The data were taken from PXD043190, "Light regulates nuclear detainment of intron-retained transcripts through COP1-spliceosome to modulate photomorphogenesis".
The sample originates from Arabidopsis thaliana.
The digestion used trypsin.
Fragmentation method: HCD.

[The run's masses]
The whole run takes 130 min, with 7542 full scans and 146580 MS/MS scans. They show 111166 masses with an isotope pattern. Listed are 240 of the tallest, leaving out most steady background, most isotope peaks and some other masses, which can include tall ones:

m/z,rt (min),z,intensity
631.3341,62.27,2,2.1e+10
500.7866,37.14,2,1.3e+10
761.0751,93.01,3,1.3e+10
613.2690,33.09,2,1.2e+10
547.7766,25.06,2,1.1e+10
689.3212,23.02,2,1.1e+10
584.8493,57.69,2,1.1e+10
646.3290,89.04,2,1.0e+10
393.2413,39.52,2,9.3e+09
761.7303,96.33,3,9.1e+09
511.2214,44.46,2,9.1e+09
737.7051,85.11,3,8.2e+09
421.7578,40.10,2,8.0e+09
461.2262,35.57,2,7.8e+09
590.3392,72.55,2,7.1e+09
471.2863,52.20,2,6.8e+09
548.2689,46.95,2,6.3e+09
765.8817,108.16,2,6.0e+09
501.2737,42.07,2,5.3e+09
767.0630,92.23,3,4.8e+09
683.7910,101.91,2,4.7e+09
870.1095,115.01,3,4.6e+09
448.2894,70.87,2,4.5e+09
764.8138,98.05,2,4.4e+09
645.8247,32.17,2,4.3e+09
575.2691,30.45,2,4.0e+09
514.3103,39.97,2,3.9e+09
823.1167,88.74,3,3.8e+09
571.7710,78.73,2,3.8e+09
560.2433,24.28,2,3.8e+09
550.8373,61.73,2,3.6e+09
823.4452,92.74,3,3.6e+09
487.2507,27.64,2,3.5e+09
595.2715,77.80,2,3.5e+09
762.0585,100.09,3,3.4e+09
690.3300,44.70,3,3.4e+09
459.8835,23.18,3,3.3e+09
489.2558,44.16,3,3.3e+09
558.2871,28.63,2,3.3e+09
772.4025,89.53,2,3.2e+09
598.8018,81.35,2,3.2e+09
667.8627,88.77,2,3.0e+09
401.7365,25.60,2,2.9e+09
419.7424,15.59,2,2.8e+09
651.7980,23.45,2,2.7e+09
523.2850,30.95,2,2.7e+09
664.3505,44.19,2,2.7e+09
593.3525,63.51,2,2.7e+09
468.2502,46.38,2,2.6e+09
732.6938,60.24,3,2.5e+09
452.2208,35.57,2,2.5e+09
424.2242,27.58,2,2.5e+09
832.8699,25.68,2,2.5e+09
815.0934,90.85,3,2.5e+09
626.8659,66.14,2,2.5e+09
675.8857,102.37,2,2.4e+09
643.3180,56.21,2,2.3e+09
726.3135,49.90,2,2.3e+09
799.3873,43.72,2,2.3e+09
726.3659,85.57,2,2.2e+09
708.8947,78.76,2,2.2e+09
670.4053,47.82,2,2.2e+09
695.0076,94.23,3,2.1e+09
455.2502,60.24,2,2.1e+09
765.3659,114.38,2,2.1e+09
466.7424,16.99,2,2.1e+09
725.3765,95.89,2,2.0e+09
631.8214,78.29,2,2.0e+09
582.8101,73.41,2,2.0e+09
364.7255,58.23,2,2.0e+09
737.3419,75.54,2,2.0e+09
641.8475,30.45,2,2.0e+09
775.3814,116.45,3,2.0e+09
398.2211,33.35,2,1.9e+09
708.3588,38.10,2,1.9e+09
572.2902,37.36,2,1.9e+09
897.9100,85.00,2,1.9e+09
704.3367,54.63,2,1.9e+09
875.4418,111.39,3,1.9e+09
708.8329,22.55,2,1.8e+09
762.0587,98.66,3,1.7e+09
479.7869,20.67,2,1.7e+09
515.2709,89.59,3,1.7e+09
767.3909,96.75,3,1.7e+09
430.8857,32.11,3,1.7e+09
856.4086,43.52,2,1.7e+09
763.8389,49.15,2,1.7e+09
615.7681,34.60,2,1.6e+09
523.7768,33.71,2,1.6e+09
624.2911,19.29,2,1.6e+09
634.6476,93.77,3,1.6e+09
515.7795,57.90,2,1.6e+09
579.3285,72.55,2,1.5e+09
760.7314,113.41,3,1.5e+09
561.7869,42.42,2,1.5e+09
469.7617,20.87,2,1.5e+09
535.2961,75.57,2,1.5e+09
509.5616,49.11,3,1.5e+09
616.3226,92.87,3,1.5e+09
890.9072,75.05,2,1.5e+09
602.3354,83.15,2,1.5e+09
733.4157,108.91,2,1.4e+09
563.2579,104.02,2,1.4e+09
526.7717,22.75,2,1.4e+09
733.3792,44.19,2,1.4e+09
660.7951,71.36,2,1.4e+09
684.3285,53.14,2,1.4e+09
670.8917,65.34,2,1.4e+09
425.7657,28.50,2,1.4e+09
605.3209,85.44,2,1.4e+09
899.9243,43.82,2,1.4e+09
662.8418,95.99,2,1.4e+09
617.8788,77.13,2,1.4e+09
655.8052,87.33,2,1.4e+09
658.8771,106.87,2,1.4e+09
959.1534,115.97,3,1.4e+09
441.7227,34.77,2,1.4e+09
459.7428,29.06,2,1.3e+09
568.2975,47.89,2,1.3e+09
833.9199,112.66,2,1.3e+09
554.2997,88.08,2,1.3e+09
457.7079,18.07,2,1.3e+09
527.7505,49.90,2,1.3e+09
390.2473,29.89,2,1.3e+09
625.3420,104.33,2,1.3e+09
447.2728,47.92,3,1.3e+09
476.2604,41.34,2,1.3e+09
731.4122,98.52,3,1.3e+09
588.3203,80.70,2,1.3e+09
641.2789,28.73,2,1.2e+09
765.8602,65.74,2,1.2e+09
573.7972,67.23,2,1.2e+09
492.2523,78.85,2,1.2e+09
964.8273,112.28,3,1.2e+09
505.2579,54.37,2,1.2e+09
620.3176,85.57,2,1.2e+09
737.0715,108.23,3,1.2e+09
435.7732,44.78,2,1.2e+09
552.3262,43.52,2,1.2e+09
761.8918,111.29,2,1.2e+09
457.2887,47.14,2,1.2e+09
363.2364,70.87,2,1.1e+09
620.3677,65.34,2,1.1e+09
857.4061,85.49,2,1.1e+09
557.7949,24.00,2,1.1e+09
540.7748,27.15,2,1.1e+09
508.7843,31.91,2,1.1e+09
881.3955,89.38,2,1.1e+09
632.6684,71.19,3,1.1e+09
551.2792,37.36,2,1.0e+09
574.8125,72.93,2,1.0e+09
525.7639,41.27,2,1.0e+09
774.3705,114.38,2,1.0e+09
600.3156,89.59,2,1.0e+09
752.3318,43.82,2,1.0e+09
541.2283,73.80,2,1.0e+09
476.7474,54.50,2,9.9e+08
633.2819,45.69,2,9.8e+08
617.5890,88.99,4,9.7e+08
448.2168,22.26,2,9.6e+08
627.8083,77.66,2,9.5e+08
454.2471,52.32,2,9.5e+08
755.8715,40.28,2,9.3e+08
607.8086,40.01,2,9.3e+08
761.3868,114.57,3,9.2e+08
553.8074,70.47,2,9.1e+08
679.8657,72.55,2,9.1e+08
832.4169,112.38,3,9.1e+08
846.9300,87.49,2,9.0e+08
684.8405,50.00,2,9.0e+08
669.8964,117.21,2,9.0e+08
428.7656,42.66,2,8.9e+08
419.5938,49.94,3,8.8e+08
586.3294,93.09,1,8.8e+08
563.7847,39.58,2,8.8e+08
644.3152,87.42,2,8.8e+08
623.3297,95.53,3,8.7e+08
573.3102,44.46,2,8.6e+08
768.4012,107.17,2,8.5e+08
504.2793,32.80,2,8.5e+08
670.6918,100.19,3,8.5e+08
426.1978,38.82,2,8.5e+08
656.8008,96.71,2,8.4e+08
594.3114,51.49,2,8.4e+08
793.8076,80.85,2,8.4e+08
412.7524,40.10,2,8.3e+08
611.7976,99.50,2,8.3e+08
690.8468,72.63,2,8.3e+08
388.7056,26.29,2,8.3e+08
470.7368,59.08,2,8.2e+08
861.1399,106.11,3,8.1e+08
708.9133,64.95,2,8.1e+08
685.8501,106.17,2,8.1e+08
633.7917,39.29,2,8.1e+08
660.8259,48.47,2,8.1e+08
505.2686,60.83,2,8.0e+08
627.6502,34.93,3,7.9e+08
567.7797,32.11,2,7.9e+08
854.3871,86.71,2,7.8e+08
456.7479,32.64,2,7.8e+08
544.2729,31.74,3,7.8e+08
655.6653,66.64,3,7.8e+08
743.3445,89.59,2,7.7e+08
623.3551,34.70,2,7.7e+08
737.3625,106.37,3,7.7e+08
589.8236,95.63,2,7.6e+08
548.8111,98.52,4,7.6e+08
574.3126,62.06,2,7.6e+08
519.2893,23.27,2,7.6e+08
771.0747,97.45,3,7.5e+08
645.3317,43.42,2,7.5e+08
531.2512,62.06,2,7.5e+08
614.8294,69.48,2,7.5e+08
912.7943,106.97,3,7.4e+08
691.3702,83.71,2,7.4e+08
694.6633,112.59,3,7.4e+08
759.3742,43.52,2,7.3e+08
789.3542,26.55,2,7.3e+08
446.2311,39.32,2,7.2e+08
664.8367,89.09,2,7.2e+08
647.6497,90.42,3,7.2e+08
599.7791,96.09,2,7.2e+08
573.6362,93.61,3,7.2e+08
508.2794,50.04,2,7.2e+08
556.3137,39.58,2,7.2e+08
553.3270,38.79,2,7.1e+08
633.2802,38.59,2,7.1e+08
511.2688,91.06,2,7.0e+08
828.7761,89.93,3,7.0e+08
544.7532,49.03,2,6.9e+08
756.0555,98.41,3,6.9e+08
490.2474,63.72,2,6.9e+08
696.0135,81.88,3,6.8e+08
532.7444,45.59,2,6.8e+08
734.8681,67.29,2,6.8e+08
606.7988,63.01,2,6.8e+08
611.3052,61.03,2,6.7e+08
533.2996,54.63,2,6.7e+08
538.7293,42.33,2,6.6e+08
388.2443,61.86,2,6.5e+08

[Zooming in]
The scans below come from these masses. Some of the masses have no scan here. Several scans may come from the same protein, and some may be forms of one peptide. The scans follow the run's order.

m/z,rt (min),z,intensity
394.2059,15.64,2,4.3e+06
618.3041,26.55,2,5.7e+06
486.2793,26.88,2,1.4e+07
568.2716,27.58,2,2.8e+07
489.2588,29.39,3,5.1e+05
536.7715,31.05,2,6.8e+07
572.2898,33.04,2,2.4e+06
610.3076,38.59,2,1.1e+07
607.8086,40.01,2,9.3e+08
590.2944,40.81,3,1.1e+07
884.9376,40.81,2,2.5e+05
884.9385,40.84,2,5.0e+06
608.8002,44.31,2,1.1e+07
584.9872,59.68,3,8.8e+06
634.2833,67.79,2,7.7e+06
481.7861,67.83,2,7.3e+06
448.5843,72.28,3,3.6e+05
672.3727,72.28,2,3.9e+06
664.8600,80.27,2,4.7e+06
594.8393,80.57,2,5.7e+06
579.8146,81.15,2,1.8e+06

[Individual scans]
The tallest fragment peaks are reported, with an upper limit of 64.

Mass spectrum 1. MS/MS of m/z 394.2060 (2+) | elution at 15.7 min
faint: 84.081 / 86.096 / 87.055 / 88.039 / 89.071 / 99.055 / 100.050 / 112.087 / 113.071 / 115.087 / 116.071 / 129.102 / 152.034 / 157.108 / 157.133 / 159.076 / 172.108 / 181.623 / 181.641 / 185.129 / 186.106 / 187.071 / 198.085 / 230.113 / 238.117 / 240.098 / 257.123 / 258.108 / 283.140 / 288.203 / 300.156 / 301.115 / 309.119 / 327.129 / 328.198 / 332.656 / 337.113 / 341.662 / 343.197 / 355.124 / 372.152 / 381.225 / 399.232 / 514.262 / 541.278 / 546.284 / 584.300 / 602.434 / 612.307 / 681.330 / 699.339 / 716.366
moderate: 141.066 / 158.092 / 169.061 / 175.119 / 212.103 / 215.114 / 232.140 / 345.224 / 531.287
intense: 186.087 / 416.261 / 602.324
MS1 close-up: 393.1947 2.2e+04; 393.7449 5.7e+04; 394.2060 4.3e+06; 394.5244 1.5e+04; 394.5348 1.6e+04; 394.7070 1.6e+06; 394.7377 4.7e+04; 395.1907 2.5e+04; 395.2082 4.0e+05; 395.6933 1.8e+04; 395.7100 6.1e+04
Peak assignments: 86.10 -> immonium L/I; 87.06 -> immonium N; 88.04 -> immonium D; 112.09 -> immonium R-NH3; 157.11 -> y1-H2O; 157.13 -> internal AI-CO; 158.09 -> a2; 159.08 -> internal AD-CO; 169.06 -> b2-NH3; 175.12 -> y1; 185.13 -> internal AI; 186.09 -> b2; 187.07 -> internal AD; 215.11 -> y2-NH3; 232.14 -> y2; 240.10 -> b3-NH3; 257.12 -> b3; 258.11 -> internal ADA; 300.16 -> internal DAI; 301.12 -> internal NAD; 328.20 -> y3-NH3; 345.22 -> y3; 355.12 -> b4-NH3; 372.15 -> b4; 399.23 -> y4-NH3; 416.26 -> y4; 514.26 -> y5-NH3; 531.29 -> y5; 602.32 -> y6; 699.34 -> y7-NH3; 716.37 -> y7
Putative IDs:
1) ANADAIGR (0.99)
Source protein: Ribulose bisphosphate carboxylase/oxygenase activase, chloroplastic (RCA, P10896)

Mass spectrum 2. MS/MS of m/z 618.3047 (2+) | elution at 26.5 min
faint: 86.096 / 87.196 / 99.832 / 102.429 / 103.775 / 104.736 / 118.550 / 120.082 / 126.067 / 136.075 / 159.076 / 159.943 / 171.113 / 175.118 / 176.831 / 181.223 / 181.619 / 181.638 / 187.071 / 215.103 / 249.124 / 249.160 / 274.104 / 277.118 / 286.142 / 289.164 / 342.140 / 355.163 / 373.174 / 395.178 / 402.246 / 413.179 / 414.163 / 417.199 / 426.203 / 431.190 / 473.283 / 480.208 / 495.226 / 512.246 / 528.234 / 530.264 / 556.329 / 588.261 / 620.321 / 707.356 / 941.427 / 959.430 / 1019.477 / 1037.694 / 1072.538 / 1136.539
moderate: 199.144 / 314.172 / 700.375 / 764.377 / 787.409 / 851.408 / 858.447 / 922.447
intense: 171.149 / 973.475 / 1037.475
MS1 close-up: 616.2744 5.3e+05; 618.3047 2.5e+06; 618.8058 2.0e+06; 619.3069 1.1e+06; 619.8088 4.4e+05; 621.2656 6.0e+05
Peak assignments: 86.10 -> immonium L/I; 159.08 -> internal AS; 171.15 -> a2; 175.12 -> y1; 187.07 -> internal DA; 199.14 -> b2; 215.10 -> internal VD; 274.10 -> internal DAS; 286.14 -> internal VDA; 289.16 -> y2; 314.17 -> b3; 373.17 -> internal VDAS; 402.25 -> y3; 417.20 -> y8-H2O²⁺; 426.20 -> y8²⁺; 473.28 -> y4; 620.32 -> y5; 700.38 -> y7-CH4SO; 707.36 -> y6; 764.38 -> y7; 787.41 -> y8-CH4SO; 851.41 -> y8; 858.45 -> y9-CH4SO; 922.45 -> y9; 973.48 -> y10-CH4SO; 1019.48 -> y10-H2O; 1037.48 -> y10; 1072.54 -> y11-CH4SO; 1136.54 -> y11
Putative IDs:
1) VVDASGSM[Oxidation]ALNR (0.99)
Source protein: Magnesium-chelatase subunit ChlD, chloroplastic (CHLD, Q9SJE1)

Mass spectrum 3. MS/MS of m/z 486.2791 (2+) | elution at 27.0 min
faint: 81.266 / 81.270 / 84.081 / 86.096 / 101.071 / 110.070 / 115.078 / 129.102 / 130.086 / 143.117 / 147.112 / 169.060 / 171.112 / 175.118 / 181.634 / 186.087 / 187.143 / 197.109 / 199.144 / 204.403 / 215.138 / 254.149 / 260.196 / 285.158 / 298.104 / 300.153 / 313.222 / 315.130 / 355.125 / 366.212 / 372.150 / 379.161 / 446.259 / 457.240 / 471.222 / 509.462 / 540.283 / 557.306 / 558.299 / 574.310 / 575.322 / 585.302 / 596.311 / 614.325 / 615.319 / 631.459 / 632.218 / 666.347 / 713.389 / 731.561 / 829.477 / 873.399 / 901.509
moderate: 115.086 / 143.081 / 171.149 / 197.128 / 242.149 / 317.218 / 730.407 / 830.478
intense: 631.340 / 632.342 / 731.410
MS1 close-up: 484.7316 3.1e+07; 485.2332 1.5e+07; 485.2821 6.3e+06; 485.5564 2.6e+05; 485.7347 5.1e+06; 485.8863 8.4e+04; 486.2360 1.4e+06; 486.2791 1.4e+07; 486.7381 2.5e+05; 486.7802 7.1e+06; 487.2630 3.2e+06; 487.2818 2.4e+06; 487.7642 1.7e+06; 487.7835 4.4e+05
Peak assignments: 84.08 -> immonium K-NH3; 86.10 -> immonium L/I; 101.07 -> immonium Q; 115.09 -> a2; 129.10 -> y1-H2O; 130.09 -> y1-NH3; 143.08 -> b2; 143.12 -> internal AV-CO; 147.11 -> y1; 171.11 -> internal AV; 171.15 -> internal VV-CO; 186.09 -> internal GQ; 199.14 -> internal VV; 242.15 -> b3; 260.20 -> y2; 300.15 -> internal EGI; 315.13 -> internal GQE; 317.22 -> y3; 372.15 -> internal GQEG; 446.26 -> y4; 631.34 -> y6; 730.41 -> y7; 829.48 -> y8
Putative IDs:
1) AAVVGQEGIK (0.99)
Source protein: Magnesium-chelatase subunit ChlD, chloroplastic (CHLD, Q9SJE1)

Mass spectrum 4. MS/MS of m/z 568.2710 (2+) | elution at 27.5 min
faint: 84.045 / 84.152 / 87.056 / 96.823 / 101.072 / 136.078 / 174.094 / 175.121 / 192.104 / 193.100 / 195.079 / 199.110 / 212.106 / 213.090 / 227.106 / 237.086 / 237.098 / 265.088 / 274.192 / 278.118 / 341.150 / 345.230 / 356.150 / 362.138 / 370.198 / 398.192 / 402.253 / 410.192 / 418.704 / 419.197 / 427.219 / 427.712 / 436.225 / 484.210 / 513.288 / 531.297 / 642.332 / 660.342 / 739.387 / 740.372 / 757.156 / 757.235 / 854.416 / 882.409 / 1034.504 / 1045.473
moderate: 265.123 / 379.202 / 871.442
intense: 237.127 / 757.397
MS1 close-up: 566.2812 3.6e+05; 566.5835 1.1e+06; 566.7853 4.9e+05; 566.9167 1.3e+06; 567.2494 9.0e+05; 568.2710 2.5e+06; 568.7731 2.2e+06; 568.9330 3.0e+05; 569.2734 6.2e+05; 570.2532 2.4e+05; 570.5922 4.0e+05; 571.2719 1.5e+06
Peak assignments: 84.05 -> immonium E-H2O; 87.06 -> immonium N; 136.08 -> immonium Y; 175.12 -> y1; 199.11 -> internal PE-CO; 212.11 -> internal NP; 227.11 -> internal PE; 237.13 -> a2; 265.12 -> b2; 274.19 -> y2; 278.12 -> internal YN; 341.15 -> internal NPE; 345.23 -> y3; 356.15 -> internal PEE; 362.14 -> b3-NH3; 370.20 -> y7-H2O²⁺; 379.20 -> y7²⁺; 402.25 -> y4; 427.22 -> y8-H2O²⁺; 427.71 -> y8-NH3²⁺; 436.23 -> y8²⁺; 484.21 -> internal PEEGA; 513.29 -> y5-H2O; 531.30 -> y5; 642.33 -> y6-H2O; 660.34 -> y6; 739.39 -> y7-H2O; 740.37 -> y7-NH3; 757.40 -> y7; 854.42 -> y8-NH3; 871.44 -> y8; 1034.50 -> y9
Putative IDs:
1) TYNPEEGAVR (0.99)
Source protein: Magnesium-chelatase subunit ChlD, chloroplastic (CHLD, Q9SJE1)

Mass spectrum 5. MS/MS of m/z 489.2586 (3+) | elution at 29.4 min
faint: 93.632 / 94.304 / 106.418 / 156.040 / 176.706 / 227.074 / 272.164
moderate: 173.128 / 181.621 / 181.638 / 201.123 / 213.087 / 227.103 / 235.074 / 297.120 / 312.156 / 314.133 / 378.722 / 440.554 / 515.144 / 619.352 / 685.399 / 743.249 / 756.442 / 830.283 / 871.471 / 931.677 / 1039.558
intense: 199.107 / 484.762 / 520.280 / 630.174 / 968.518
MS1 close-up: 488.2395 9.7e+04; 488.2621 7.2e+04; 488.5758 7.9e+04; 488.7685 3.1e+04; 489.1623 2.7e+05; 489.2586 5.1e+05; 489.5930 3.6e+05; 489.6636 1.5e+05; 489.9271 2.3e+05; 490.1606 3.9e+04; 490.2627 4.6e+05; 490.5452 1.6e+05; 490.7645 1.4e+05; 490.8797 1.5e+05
Peak assignments: 173.13 -> internal SI-CO; 199.11 -> a2; 201.12 -> internal SI; 213.09 -> internal PD; 227.10 -> b2; 314.13 -> b3; 378.72 -> y7²⁺; 484.76 -> y9²⁺; 520.28 -> y10²⁺; 685.40 -> y6; 756.44 -> y7; 871.47 -> y8; 968.52 -> y9; 1039.56 -> y10
Putative IDs:
1) PESIAPDAPRPTSK (0.99)
Source protein: Magnesium-chelatase subunit ChlD, chloroplastic (CHLD, Q9SJE1)

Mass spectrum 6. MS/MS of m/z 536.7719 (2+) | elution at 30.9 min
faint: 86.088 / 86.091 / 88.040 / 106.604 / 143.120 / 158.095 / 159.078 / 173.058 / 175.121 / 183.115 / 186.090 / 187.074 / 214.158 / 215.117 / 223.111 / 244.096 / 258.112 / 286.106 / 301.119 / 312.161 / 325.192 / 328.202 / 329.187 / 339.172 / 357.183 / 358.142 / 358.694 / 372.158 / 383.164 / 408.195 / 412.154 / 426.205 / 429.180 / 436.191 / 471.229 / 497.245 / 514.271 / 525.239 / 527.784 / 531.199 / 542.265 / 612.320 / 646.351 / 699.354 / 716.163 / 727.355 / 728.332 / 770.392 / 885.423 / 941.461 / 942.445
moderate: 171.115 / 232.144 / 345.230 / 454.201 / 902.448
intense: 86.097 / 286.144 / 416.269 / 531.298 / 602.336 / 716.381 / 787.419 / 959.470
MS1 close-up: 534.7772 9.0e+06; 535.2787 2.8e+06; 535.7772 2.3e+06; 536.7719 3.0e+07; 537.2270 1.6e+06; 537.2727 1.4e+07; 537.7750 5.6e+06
Against scan 1, the neutral mass is about 285.13 Da heavier. The peaks in common include that scan's y1, y2, y3, y4, y5, y6 and y7. Moved by the same mass: scan 1's b2 to 471.23 (b5 here), b3 to 542.27 (b6 here).
Peak assignments: 86.10 -> immonium L/I; 88.04 -> immonium D; 143.12 -> a2; 158.10 -> y1-NH3; 159.08 -> internal DA-CO; 171.12 -> b2; 173.06 -> internal GD; 175.12 -> y1; 186.09 -> internal AN; 187.07 -> internal DA; 215.12 -> y2-NH3; 232.14 -> y2; 244.10 -> internal GDA; 258.11 -> internal ADA; 286.14 -> b3; 301.12 -> internal DAN; 328.20 -> y3-NH3; 329.19 -> a4; 339.17 -> b4-H2O; 345.23 -> y3; 357.18 -> b4; 358.14 -> internal GDAN; 358.69 -> y7²⁺; 372.16 -> internal DANA; 416.27 -> y4; 454.20 -> b5-NH3; 471.23 -> b5; 514.27 -> y5-NH3; 525.24 -> b6-NH3; 531.30 -> y5; 542.27 -> b6; 602.34 -> y6; 699.35 -> y7-NH3; 716.38 -> y7; 728.33 -> b8; 770.39 -> y8-NH3; 787.42 -> y8; 885.42 -> y9-NH3; 902.45 -> y9; 941.46 -> y10-H2O; 942.45 -> y10-NH3; 959.47 -> y10
Putative IDs:
1) LGDANADAIGR (0.99)
Source protein: Ribulose bisphosphate carboxylase/oxygenase activase, chloroplastic (RCA, P10896)

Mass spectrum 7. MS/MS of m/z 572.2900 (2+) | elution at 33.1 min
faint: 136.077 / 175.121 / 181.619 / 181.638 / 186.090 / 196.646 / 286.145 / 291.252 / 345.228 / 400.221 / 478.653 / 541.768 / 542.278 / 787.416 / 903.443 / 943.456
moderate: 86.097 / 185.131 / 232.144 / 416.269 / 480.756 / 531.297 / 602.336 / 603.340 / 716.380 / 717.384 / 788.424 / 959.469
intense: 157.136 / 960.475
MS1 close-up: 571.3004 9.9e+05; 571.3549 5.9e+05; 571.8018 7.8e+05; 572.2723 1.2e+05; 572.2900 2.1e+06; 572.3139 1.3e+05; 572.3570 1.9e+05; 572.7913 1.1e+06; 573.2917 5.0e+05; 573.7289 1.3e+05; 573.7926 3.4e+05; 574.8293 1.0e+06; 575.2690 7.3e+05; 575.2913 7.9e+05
Against scan 6, the neutral mass is about 71.04 Da heavier. The peaks in common include scan 6's y2, y3, y4, y5, y6, y7, y8 and y10.
Peak assignments: 86.10 -> immonium L/I; 157.14 -> a2; 175.12 -> y1; 185.13 -> b2; 186.09 -> internal AN; 232.14 -> y2; 286.15 -> internal LGD; 345.23 -> y3; 416.27 -> y4; 531.30 -> y5; 602.34 -> y6; 716.38 -> y7; 787.42 -> y8; 959.47 -> y10
Putative IDs:
1) ALGDANADAIGR (0.99)
Source protein: Ribulose bisphosphate carboxylase/oxygenase activase, chloroplastic (RCA, P10896)

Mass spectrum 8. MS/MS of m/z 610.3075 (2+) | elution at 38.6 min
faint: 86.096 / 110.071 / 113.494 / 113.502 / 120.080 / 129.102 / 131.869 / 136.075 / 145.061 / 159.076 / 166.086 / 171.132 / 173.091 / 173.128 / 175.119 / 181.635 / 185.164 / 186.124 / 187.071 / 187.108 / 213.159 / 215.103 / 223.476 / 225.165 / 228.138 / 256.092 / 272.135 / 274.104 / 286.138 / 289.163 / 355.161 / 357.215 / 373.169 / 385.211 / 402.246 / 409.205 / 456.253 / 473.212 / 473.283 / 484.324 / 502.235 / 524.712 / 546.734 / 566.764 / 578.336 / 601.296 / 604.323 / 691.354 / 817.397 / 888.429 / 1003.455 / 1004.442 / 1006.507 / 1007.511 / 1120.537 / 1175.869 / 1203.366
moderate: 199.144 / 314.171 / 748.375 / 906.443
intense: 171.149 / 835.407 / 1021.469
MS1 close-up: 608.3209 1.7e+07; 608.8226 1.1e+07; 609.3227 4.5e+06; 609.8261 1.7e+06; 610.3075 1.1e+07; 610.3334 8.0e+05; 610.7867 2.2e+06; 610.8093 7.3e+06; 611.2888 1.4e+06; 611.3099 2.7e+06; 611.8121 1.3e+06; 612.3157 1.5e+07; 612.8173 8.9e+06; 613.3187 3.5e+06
Compared with scan 2, the neutral mass is about 15.99 Da lighter. The peaks in common include scan 2's b2, b3, y1, y2, y3 and y4. Moved by the same mass: scan 2's y5 to 604.32, y6 to 691.35, y7 to 748.38, y8 to 835.41, y9 to 906.44.
Peak assignments: 86.10 -> immonium L/I; 145.06 -> internal SG; 159.08 -> internal AS; 171.15 -> a2; 175.12 -> y1; 187.07 -> internal DA; 187.11 -> internal VD-CO; 199.14 -> b2; 215.10 -> internal VD; 256.09 -> internal DAS-H2O; 272.14 -> y2-NH3; 274.10 -> internal DAS; 286.14 -> internal VDA; 289.16 -> y2; 314.17 -> b3; 357.22 -> a4; 373.17 -> internal VDAS; 385.21 -> b4; 402.25 -> y3; 409.21 -> y8-H2O²⁺; 456.25 -> y4-NH3; 473.28 -> y4; 502.24 -> y10-H2O²⁺; 601.30 -> p-H2O²⁺; 604.32 -> y5; 691.35 -> y6; 748.38 -> y7; 817.40 -> y8-H2O; 835.41 -> y8; 888.43 -> y9-H2O; 906.44 -> y9; 1003.46 -> y10-H2O; 1004.44 -> y10-NH3; 1021.47 -> y10; 1120.54 -> y11
Putative IDs:
1) VVDASGSMALNR (0.99)
Source protein: Magnesium-chelatase subunit ChlD, chloroplastic (CHLD, Q9SJE1)

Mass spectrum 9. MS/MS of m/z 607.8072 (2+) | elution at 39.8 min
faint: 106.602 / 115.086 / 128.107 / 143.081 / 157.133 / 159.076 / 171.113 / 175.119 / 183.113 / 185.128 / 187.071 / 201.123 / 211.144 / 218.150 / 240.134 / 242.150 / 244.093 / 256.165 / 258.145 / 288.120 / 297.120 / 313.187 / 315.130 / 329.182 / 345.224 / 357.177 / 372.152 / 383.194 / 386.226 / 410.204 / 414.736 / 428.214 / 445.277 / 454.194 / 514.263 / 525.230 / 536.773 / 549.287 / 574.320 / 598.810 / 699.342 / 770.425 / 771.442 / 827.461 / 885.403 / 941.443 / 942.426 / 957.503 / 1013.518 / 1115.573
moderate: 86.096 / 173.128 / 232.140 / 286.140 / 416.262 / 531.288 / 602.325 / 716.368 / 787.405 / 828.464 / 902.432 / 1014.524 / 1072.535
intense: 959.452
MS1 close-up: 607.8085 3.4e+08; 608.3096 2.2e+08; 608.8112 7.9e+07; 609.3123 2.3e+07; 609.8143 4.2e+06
Against scan 7, this peptide measures about 71.03 Da heavier. Recurring here: scan 7's y2, y3, y4, y5, y6, y7, y8 and y10. Moved by the same mass: that scan's b2 to 256.17 (b3 here).
Peak assignments: 86.10 -> immonium L/I; 115.09 -> a2; 143.08 -> b2; 157.13 -> internal AL-CO; 159.08 -> internal DA-CO; 171.11 -> internal LG; 175.12 -> y1; 185.13 -> internal AL; 187.07 -> internal DA; 232.14 -> y2; 242.15 -> internal ALG; 244.09 -> internal GDA; 256.17 -> b3; 286.14 -> internal LGD; 313.19 -> b4; 345.22 -> y3; 357.18 -> internal ALGD; 372.15 -> internal DANA; 410.20 -> b5-H2O; 416.26 -> y4; 428.21 -> b5; 514.26 -> y5-NH3; 531.29 -> y5; 536.77 -> y11²⁺; 598.81 -> p-H2O²⁺; 602.33 -> y6; 699.34 -> y7-NH3; 716.37 -> y7; 787.41 -> y8; 885.40 -> y9-NH3; 902.43 -> y9; 941.44 -> y10-H2O; 942.43 -> y10-NH3; 959.45 -> y10; 1072.54 -> y11
Putative IDs:
1) AALGDANADAIGR (0.99)
Source protein: Ribulose bisphosphate carboxylase/oxygenase activase, chloroplastic (RCA, P10896)

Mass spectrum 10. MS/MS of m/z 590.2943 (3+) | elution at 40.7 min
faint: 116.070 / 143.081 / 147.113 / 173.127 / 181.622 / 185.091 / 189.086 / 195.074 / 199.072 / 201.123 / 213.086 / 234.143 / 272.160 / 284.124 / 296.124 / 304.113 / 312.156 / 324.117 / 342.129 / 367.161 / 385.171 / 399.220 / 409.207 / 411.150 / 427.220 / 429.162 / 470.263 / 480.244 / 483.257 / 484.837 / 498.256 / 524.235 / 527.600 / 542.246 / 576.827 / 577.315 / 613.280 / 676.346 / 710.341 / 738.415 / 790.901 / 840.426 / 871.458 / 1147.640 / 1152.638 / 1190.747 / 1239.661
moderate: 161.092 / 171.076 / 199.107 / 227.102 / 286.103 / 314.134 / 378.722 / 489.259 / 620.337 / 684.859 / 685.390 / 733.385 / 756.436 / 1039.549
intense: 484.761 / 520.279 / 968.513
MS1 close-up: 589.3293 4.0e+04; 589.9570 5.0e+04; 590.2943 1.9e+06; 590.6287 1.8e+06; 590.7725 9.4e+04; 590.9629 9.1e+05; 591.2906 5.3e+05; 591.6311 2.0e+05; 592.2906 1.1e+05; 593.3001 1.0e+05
Compared with scan 5, this peptide measures about 303.11 Da heavier. Shared peaks include scan 5's y6, y7, y7²⁺, y8, y9, y9²⁺, y10 and y10²⁺.
Peak assignments: 147.11 -> y1; 161.09 -> a2; 171.08 -> b2-H2O; 173.13 -> internal SI-CO; 185.09 -> internal DP-CO; 189.09 -> b2; 199.11 -> internal PT; 201.12 -> internal SI; 213.09 -> internal DP; 227.10 -> internal PE; 234.14 -> y2; 272.16 -> internal SIA; 284.12 -> internal APD; 286.10 -> b3-H2O; 296.12 -> internal TDP-H2O; 304.11 -> b3; 314.13 -> internal TDP; 324.12 -> internal DPE-H2O; 342.13 -> internal DPE; 378.72 -> y7²⁺; 427.22 -> internal PESI; 429.16 -> internal DPES; 484.76 -> y9²⁺; 489.26 -> y14³⁺; 498.26 -> internal PESIA; 520.28 -> y10²⁺; 527.60 -> y15³⁺; 576.83 -> y11²⁺; 620.34 -> y12²⁺; 676.35 -> y13-NH3²⁺; 684.86 -> y13²⁺; 685.39 -> y6; 733.39 -> y14²⁺; 738.42 -> y7-H2O; 756.44 -> y7; 790.90 -> y15²⁺; 871.46 -> y8; 968.51 -> y9; 1039.55 -> y10; 1152.64 -> y11; 1239.66 -> y12
Putative IDs:
1) STDPESIAPDAPRPTSK (0.99)
Source protein: Magnesium-chelatase subunit ChlD, chloroplastic (CHLD, Q9SJE1)

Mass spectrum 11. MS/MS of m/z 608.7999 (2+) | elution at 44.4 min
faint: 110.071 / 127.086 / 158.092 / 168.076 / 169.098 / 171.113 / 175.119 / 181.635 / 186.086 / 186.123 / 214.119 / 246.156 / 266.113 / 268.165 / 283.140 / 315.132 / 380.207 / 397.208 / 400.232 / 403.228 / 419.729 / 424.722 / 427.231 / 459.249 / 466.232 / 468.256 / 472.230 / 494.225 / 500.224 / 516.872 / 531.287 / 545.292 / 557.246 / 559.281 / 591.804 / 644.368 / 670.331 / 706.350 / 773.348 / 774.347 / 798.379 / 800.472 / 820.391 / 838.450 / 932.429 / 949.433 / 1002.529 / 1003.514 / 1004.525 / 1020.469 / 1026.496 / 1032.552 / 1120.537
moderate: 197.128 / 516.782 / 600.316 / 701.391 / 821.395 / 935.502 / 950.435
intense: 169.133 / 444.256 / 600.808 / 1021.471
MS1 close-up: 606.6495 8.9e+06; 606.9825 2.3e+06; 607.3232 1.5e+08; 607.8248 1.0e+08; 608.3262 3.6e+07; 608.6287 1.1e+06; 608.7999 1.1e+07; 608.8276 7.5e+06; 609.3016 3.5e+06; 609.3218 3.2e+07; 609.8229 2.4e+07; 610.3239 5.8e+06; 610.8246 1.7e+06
Peak assignments: 158.09 -> y1-NH3; 169.13 -> a2; 175.12 -> y1; 197.13 -> b2; 246.16 -> y2; 268.17 -> b3; 315.13 -> internal AEN; 397.21 -> b4; 427.23 -> y4-NH3; 444.26 -> y4; 494.23 -> b5-NH3; 559.28 -> y5; 706.35 -> y6; 773.35 -> b7; 820.39 -> y7; 949.43 -> y8; 1020.47 -> y9
Putative IDs:
1) PVAENFDPTAR (0.99)
Source protein: Ribulose bisphosphate carboxylase/oxygenase activase, chloroplastic (RCA, P10896)

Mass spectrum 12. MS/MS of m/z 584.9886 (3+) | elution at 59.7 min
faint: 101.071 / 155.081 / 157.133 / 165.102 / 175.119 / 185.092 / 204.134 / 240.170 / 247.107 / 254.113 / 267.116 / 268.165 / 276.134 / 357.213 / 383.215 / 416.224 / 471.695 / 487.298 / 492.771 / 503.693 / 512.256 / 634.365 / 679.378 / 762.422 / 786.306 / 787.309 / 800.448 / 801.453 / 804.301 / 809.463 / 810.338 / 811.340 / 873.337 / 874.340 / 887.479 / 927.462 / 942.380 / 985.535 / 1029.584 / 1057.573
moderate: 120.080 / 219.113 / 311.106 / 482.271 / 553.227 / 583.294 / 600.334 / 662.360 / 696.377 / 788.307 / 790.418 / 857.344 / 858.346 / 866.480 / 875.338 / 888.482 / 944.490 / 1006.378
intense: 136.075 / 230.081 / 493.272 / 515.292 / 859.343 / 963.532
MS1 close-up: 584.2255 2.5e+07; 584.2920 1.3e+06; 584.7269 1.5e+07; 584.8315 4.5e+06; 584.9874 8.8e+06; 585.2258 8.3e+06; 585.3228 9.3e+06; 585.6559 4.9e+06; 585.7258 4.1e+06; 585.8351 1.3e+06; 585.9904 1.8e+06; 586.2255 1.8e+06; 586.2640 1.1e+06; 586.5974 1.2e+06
Peak assignments: 101.07 -> immonium Q; 120.08 -> immonium F; 175.12 -> y1; 268.17 -> internal PGL; 383.22 -> y3; 416.22 -> b4; 482.27 -> y9²⁺; 487.30 -> a5; 512.26 -> y4; 515.29 -> b5; 583.29 -> y5; 634.37 -> a6; 662.36 -> b6; 696.38 -> y6; 762.42 -> a7; 790.42 -> b7; 809.46 -> y7; 866.48 -> y8; 887.48 -> b8; 927.46 -> b9-NH3; 944.49 -> b9; 963.53 -> y9; 1029.58 -> a10; 1057.57 -> b10
Putative IDs:
1) RGTTVFQPGLLAEAHR (0.99)
Source protein: Magnesium-chelatase subunit ChlD, chloroplastic (CHLD, Q9SJE1)

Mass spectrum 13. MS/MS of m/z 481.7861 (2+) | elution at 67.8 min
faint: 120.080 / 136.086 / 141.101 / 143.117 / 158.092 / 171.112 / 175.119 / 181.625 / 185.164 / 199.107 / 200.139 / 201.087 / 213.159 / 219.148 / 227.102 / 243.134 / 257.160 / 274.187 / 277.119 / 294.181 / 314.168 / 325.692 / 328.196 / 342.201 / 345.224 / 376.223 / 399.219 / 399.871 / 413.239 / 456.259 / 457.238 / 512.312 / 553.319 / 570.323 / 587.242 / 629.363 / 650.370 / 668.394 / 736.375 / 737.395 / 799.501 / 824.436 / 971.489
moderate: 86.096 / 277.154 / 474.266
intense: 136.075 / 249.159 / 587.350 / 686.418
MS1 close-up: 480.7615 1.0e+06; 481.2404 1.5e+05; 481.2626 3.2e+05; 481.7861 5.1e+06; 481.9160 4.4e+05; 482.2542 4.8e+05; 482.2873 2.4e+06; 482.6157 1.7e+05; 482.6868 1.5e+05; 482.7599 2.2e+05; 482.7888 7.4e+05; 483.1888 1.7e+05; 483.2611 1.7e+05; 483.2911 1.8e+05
Peak assignments: 86.10 -> immonium L/I; 136.08 -> immonium Y; 143.12 -> internal AV-CO; 158.09 -> y1-NH3; 171.11 -> internal AV; 175.12 -> y1; 185.16 -> internal LV-CO; 201.09 -> internal EA; 213.16 -> internal LV; 243.13 -> internal LE; 249.16 -> a2; 257.16 -> y2-NH3; 274.19 -> y2; 277.15 -> b2; 294.18 -> y5²⁺; 314.17 -> internal LEA; 328.20 -> y3-NH3; 342.20 -> internal VLE; 345.22 -> y3; 376.22 -> b3; 413.24 -> internal VLEA; 456.26 -> y4-H2O; 457.24 -> y4-NH3; 474.27 -> y4; 570.32 -> y5-NH3; 587.35 -> y5; 686.42 -> y6; 799.50 -> y7
Putative IDs:
1) YLVLEAVR (0.99)
Source protein: Magnesium-chelatase subunit ChlD, chloroplastic (CHLD, Q9SJE1)

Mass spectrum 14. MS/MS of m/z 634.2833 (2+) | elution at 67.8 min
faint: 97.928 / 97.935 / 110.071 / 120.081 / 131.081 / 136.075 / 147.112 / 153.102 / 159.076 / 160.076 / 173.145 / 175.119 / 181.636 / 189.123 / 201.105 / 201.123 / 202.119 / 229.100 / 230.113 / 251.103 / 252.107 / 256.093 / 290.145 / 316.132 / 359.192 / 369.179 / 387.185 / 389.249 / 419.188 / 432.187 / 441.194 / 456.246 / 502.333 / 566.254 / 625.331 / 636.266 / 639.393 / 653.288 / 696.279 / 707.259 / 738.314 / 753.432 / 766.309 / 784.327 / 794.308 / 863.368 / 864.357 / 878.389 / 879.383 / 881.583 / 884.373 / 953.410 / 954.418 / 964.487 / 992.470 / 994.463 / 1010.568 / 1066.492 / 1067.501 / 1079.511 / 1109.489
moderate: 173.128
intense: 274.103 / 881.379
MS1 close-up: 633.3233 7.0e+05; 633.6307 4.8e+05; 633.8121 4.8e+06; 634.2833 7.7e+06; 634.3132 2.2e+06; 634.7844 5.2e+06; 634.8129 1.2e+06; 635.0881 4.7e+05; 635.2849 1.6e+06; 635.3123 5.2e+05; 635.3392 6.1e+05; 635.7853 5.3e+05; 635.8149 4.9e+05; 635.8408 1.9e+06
Peak assignments: 120.08 -> immonium F; 131.08 -> a2; 159.08 -> b2; 175.12 -> y1; 201.11 -> internal PM-CO; 229.10 -> internal PM; 256.09 -> b3-H2O; 274.10 -> b3; 290.15 -> y2; 316.13 -> internal PMS; 359.19 -> a4; 369.18 -> b4-H2O; 387.19 -> b4; 419.19 -> y3; 432.19 -> y7-H2O²⁺; 441.19 -> y7²⁺; 566.25 -> y4; 636.27 -> y5-NH3; 653.29 -> y5; 784.33 -> y6; 863.37 -> y7-H2O; 864.36 -> y7-NH3; 881.38 -> y7; 994.46 -> y8; 1109.49 -> y9
Putative IDs:
1) SADLPMSFEDR (0.99)
Source protein: Magnesium-chelatase subunit ChlD, chloroplastic (CHLD, Q9SJE1)

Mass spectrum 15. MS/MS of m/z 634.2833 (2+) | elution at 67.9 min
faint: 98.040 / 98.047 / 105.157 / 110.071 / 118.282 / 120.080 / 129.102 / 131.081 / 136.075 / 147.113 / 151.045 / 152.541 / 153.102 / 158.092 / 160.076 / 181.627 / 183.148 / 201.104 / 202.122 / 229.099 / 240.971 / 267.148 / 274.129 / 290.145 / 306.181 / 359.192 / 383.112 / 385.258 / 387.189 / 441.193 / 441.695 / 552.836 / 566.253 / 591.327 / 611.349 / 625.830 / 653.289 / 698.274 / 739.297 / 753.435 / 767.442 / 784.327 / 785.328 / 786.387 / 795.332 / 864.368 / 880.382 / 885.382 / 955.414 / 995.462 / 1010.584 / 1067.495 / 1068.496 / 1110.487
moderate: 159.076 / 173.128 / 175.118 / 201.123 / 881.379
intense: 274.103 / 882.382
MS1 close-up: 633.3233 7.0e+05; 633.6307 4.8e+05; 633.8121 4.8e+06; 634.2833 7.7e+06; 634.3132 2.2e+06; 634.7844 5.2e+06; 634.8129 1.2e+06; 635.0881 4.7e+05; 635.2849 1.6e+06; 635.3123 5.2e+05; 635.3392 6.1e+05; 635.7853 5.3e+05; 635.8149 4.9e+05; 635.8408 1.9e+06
Same precursor as scan 14 and at about the same time. The peaks in common include scan 14's b4, y1, y2, y4, y5, y6, y7 and y7²⁺.
Peak assignments: 120.08 -> immonium F; 131.08 -> a2; 158.09 -> y1-NH3; 159.08 -> b2; 175.12 -> y1; 201.10 -> internal PM-CO; 229.10 -> internal PM; 274.10 -> b3; 290.15 -> y2; 359.19 -> a4; 387.19 -> b4; 441.19 -> y7²⁺; 566.25 -> y4; 653.29 -> y5; 784.33 -> y6; 881.38 -> y7
Putative IDs:
1) SADLPMSFEDR (0.99)
Source protein: Magnesium-chelatase subunit ChlD, chloroplastic (CHLD, Q9SJE1)

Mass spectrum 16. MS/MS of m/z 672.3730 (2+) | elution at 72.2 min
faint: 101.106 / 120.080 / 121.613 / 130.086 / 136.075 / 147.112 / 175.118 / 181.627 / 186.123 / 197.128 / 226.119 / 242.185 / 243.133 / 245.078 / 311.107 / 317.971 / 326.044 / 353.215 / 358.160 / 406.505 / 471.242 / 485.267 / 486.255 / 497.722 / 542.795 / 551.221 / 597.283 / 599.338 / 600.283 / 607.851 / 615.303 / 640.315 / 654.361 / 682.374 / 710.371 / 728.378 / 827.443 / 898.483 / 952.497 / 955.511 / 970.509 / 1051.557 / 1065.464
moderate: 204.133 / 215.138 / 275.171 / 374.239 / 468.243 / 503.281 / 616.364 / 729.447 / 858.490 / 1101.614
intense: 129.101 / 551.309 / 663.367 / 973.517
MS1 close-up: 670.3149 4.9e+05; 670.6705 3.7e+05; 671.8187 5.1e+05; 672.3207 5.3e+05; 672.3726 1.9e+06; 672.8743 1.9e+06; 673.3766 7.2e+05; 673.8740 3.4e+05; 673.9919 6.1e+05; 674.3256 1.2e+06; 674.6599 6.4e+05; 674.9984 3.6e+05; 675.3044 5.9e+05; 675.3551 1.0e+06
Peak assignments: 101.11 -> immonium K; 129.10 -> y1-H2O; 130.09 -> y1-NH3; 147.11 -> y1; 186.12 -> y2-H2O; 204.13 -> y2; 215.14 -> a2; 242.19 -> internal LK; 243.13 -> b2; 245.08 -> internal DE; 275.17 -> y3; 353.22 -> b3-H2O; 358.16 -> internal DEI; 374.24 -> y4; 468.24 -> b4-H2O; 471.24 -> internal DEIL; 485.27 -> y5-H2O; 486.26 -> b4; 503.28 -> y5; 542.80 -> y10-NH3²⁺; 551.31 -> y10²⁺; 597.28 -> b5-H2O; 599.34 -> y6-NH3; 607.85 -> y11²⁺; 616.36 -> y6; 663.37 -> p-H2O²⁺; 710.37 -> b6-H2O; 728.38 -> b6; 729.45 -> y7; 858.49 -> y8; 952.50 -> b8-H2O; 955.51 -> y9-H2O; 970.51 -> b8; 973.52 -> y9; 1051.56 -> b9-H2O; 1101.61 -> y10
Putative IDs:
1) ELKDEILEVAGK (0.99)
Source protein: Magnesium-chelatase subunit ChlD, chloroplastic (CHLD, Q9SJE1)

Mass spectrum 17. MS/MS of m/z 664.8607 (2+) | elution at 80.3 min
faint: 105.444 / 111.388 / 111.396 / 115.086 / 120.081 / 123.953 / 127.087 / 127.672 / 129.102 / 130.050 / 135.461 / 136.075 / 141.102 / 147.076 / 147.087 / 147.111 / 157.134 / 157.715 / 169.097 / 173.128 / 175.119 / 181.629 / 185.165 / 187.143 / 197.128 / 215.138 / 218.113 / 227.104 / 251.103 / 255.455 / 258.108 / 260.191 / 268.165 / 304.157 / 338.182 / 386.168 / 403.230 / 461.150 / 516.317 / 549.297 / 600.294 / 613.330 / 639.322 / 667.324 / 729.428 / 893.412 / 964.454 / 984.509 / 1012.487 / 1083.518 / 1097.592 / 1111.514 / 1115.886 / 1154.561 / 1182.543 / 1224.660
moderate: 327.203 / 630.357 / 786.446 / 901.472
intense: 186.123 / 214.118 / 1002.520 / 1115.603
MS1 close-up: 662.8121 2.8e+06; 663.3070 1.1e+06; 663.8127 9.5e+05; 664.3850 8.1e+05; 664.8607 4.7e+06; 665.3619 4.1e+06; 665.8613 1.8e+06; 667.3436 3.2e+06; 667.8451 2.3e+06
Peak assignments: 175.12 -> y1; 186.12 -> a2; 187.14 -> internal LT-CO; 197.13 -> internal LT-H2O; 214.12 -> b2; 215.14 -> internal LT; 304.16 -> y2; 327.20 -> b3; 386.17 -> internal DGVN; 403.23 -> y3; 516.32 -> y4; 549.30 -> y10-H2O²⁺; 600.29 -> b6; 613.33 -> y5-NH3; 630.36 -> y5; 729.43 -> y6; 786.45 -> y7; 901.47 -> y8; 984.51 -> y9-H2O; 1002.52 -> y9; 1097.59 -> y10-H2O; 1115.60 -> y10
Putative IDs:
1) NVLTDGVNIVER (0.99)
Source protein: Magnesium-chelatase subunit ChlD, chloroplastic (CHLD, Q9SJE1)

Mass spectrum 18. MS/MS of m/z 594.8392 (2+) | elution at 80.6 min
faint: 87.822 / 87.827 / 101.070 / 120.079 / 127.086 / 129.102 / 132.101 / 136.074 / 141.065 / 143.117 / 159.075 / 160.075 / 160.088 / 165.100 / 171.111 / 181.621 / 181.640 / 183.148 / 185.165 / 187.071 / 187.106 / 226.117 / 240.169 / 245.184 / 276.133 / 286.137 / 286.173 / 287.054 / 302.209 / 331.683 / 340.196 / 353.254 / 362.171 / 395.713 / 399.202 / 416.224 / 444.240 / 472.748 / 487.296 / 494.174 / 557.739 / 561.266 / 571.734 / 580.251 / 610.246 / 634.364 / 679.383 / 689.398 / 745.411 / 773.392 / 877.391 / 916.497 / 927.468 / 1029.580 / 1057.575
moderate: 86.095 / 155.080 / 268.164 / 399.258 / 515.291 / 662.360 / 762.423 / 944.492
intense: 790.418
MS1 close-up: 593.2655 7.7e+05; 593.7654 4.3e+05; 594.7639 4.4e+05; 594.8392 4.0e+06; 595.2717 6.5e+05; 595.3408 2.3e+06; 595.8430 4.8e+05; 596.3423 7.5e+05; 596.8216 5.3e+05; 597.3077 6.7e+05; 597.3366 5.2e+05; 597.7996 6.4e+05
Relative to scan 12, this peptide measures about 564.28 Da lighter. Shared peaks include that scan's b4, b5, b6, b7, b9 and b10. Shifted by that mass: scan 12's y6 to 132.10 (y1 here), y7 to 245.18 (y2 here), y8 to 302.21 (y3 here), y9 to 399.26 (y4 here).
Peak assignments: 86.10 -> immonium L/I; 101.07 -> immonium Q; 120.08 -> immonium F; 127.09 -> internal PG-CO; 132.10 -> y1; 141.07 -> internal GT-H2O; 143.12 -> internal GL-CO; 155.08 -> internal PG; 159.08 -> internal GT; 171.11 -> internal GL; 226.12 -> internal QP; 245.18 -> y2; 268.16 -> internal PGL; 276.13 -> internal FQ; 302.21 -> y3; 331.68 -> b6²⁺; 395.71 -> b7²⁺; 399.26 -> y4; 416.22 -> b4; 444.24 -> b8²⁺; 472.75 -> b9²⁺; 487.30 -> a5; 515.29 -> b5; 634.36 -> a6; 662.36 -> b6; 762.42 -> a7; 773.39 -> b7-NH3; 790.42 -> b7; 916.50 -> a9; 927.47 -> b9-NH3; 944.49 -> b9; 1029.58 -> a10; 1057.58 -> b10
Putative IDs:
1) RGTTVFQPGLL (0.99)
Source protein: Magnesium-chelatase subunit ChlD, chloroplastic (CHLD, Q9SJE1)

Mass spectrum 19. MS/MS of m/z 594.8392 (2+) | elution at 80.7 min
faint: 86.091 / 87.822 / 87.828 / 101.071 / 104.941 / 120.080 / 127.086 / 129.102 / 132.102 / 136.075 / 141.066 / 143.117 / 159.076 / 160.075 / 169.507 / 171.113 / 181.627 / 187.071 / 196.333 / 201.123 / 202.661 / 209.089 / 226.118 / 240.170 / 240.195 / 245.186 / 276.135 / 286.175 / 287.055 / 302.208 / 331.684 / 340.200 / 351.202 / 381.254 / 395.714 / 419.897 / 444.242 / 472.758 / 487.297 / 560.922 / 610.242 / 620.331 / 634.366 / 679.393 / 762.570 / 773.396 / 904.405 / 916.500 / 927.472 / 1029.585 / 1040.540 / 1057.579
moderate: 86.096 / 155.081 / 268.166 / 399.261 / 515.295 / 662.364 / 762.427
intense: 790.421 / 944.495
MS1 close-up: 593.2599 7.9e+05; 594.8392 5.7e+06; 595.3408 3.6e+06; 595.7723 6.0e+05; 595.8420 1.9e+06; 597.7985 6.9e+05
Same precursor as scan 18 and at about the same time. Recurring here: scan 18's b7²⁺, b8²⁺, b9, b10, y1, y2, y3 and y4.
Peak assignments: 86.10 -> immonium L/I; 101.07 -> immonium Q; 120.08 -> immonium F; 127.09 -> internal PG-CO; 132.10 -> y1; 141.07 -> internal GT-H2O; 143.12 -> internal GL-CO; 155.08 -> internal PG; 159.08 -> internal GT; 171.11 -> internal GL; 201.12 -> internal TV; 226.12 -> internal QP; 245.19 -> y2; 268.17 -> internal PGL; 276.14 -> internal FQ; 302.21 -> y3; 331.68 -> b6²⁺; 395.71 -> b7²⁺; 399.26 -> y4; 444.24 -> b8²⁺; 487.30 -> a5; 515.30 -> b5; 634.37 -> a6; 662.36 -> b6; 762.43 -> a7; 773.40 -> b7-NH3; 790.42 -> b7; 916.50 -> a9; 927.47 -> b9-NH3; 944.50 -> b9; 1029.59 -> a10; 1057.58 -> b10
Putative IDs:
1) RGTTVFQPGLL (0.99)
Source protein: Magnesium-chelatase subunit ChlD, chloroplastic (CHLD, Q9SJE1)

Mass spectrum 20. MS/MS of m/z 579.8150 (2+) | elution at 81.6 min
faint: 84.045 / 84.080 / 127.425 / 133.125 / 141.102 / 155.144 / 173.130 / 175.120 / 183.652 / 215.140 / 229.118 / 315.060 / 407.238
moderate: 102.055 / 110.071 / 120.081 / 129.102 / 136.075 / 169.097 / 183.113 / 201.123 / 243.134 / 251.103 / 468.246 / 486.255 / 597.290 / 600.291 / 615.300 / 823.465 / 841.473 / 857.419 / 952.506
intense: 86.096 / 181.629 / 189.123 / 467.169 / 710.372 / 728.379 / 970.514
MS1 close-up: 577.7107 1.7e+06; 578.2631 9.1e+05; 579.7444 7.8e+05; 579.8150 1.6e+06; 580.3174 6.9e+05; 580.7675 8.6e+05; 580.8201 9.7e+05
Against scan 16, the neutral mass is about 185.12 Da lighter. Shared peaks include that scan's b2, b4, b6 and b8. Moved by the same mass: scan 16's y4 to 189.12 (y2 here).
Peak assignments: 84.05 -> immonium E-H2O; 84.08 -> immonium K-NH3; 86.10 -> immonium L/I; 102.06 -> a1; 189.12 -> y2; 201.12 -> internal EV-CO; 215.14 -> a2; 229.12 -> internal EV; 243.13 -> b2; 468.25 -> b4-H2O; 486.26 -> b4; 597.29 -> b5-H2O; 615.30 -> b5; 710.37 -> b6-H2O; 728.38 -> b6; 823.47 -> b7-H2O; 841.47 -> b7; 952.51 -> b8-H2O; 970.51 -> b8
Putative IDs:
1) ELKDEILEVA (0.99)
Source protein: Magnesium-chelatase subunit ChlD, chloroplastic (CHLD, Q9SJE1)

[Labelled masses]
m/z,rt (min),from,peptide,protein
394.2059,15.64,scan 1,ANADAIGR,RCA
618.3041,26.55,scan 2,VVDASGSM[Oxidation]ALNR,CHLD
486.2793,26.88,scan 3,AAVVGQEGIK,CHLD
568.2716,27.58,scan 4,TYNPEEGAVR,CHLD
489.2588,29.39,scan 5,PESIAPDAPRPTSK,CHLD
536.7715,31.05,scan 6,LGDANADAIGR,RCA
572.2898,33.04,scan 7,ALGDANADAIGR,RCA
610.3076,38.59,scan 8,VVDASGSMALNR,CHLD
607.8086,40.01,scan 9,AALGDANADAIGR,RCA
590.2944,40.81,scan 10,STDPESIAPDAPRPTSK,CHLD
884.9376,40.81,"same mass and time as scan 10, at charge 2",STDPESIAPDAPRPTSK,CHLD
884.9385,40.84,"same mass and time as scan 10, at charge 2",STDPESIAPDAPRPTSK,CHLD
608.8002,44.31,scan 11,PVAENFDPTAR,RCA
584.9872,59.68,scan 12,RGTTVFQPGLLAEAHR,CHLD
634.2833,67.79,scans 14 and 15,SADLPMSFEDR,CHLD
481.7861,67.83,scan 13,YLVLEAVR,CHLD
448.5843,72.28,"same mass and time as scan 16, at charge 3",ELKDEILEVAGK,CHLD
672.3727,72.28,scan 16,ELKDEILEVAGK,CHLD
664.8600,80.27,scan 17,NVLTDGVNIVER,CHLD
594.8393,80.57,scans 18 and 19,RGTTVFQPGLL,CHLD
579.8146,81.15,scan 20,ELKDEILEVA,CHLD

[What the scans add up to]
- Scans 1, 6, 7, 9 and 11: 5 peptides of Ribulose bisphosphate carboxylase/oxygenase activase, chloroplastic (RCA, P10896). These scans cover residues 420-432 and 454-464 of its 474 residues.
- Scans 2, 3, 4, 5, 8, 10, 12, 13, 14, 15, 16, 17, 18, 19 and 20: 12 peptides of Magnesium-chelatase subunit ChlD, chloroplastic (CHLD, Q9SJE1). These scans cover residues 86-95, 201-216, 237-248, 264-273, 285-295, 346-353, 562-573 and 673-701 of its 760 residues.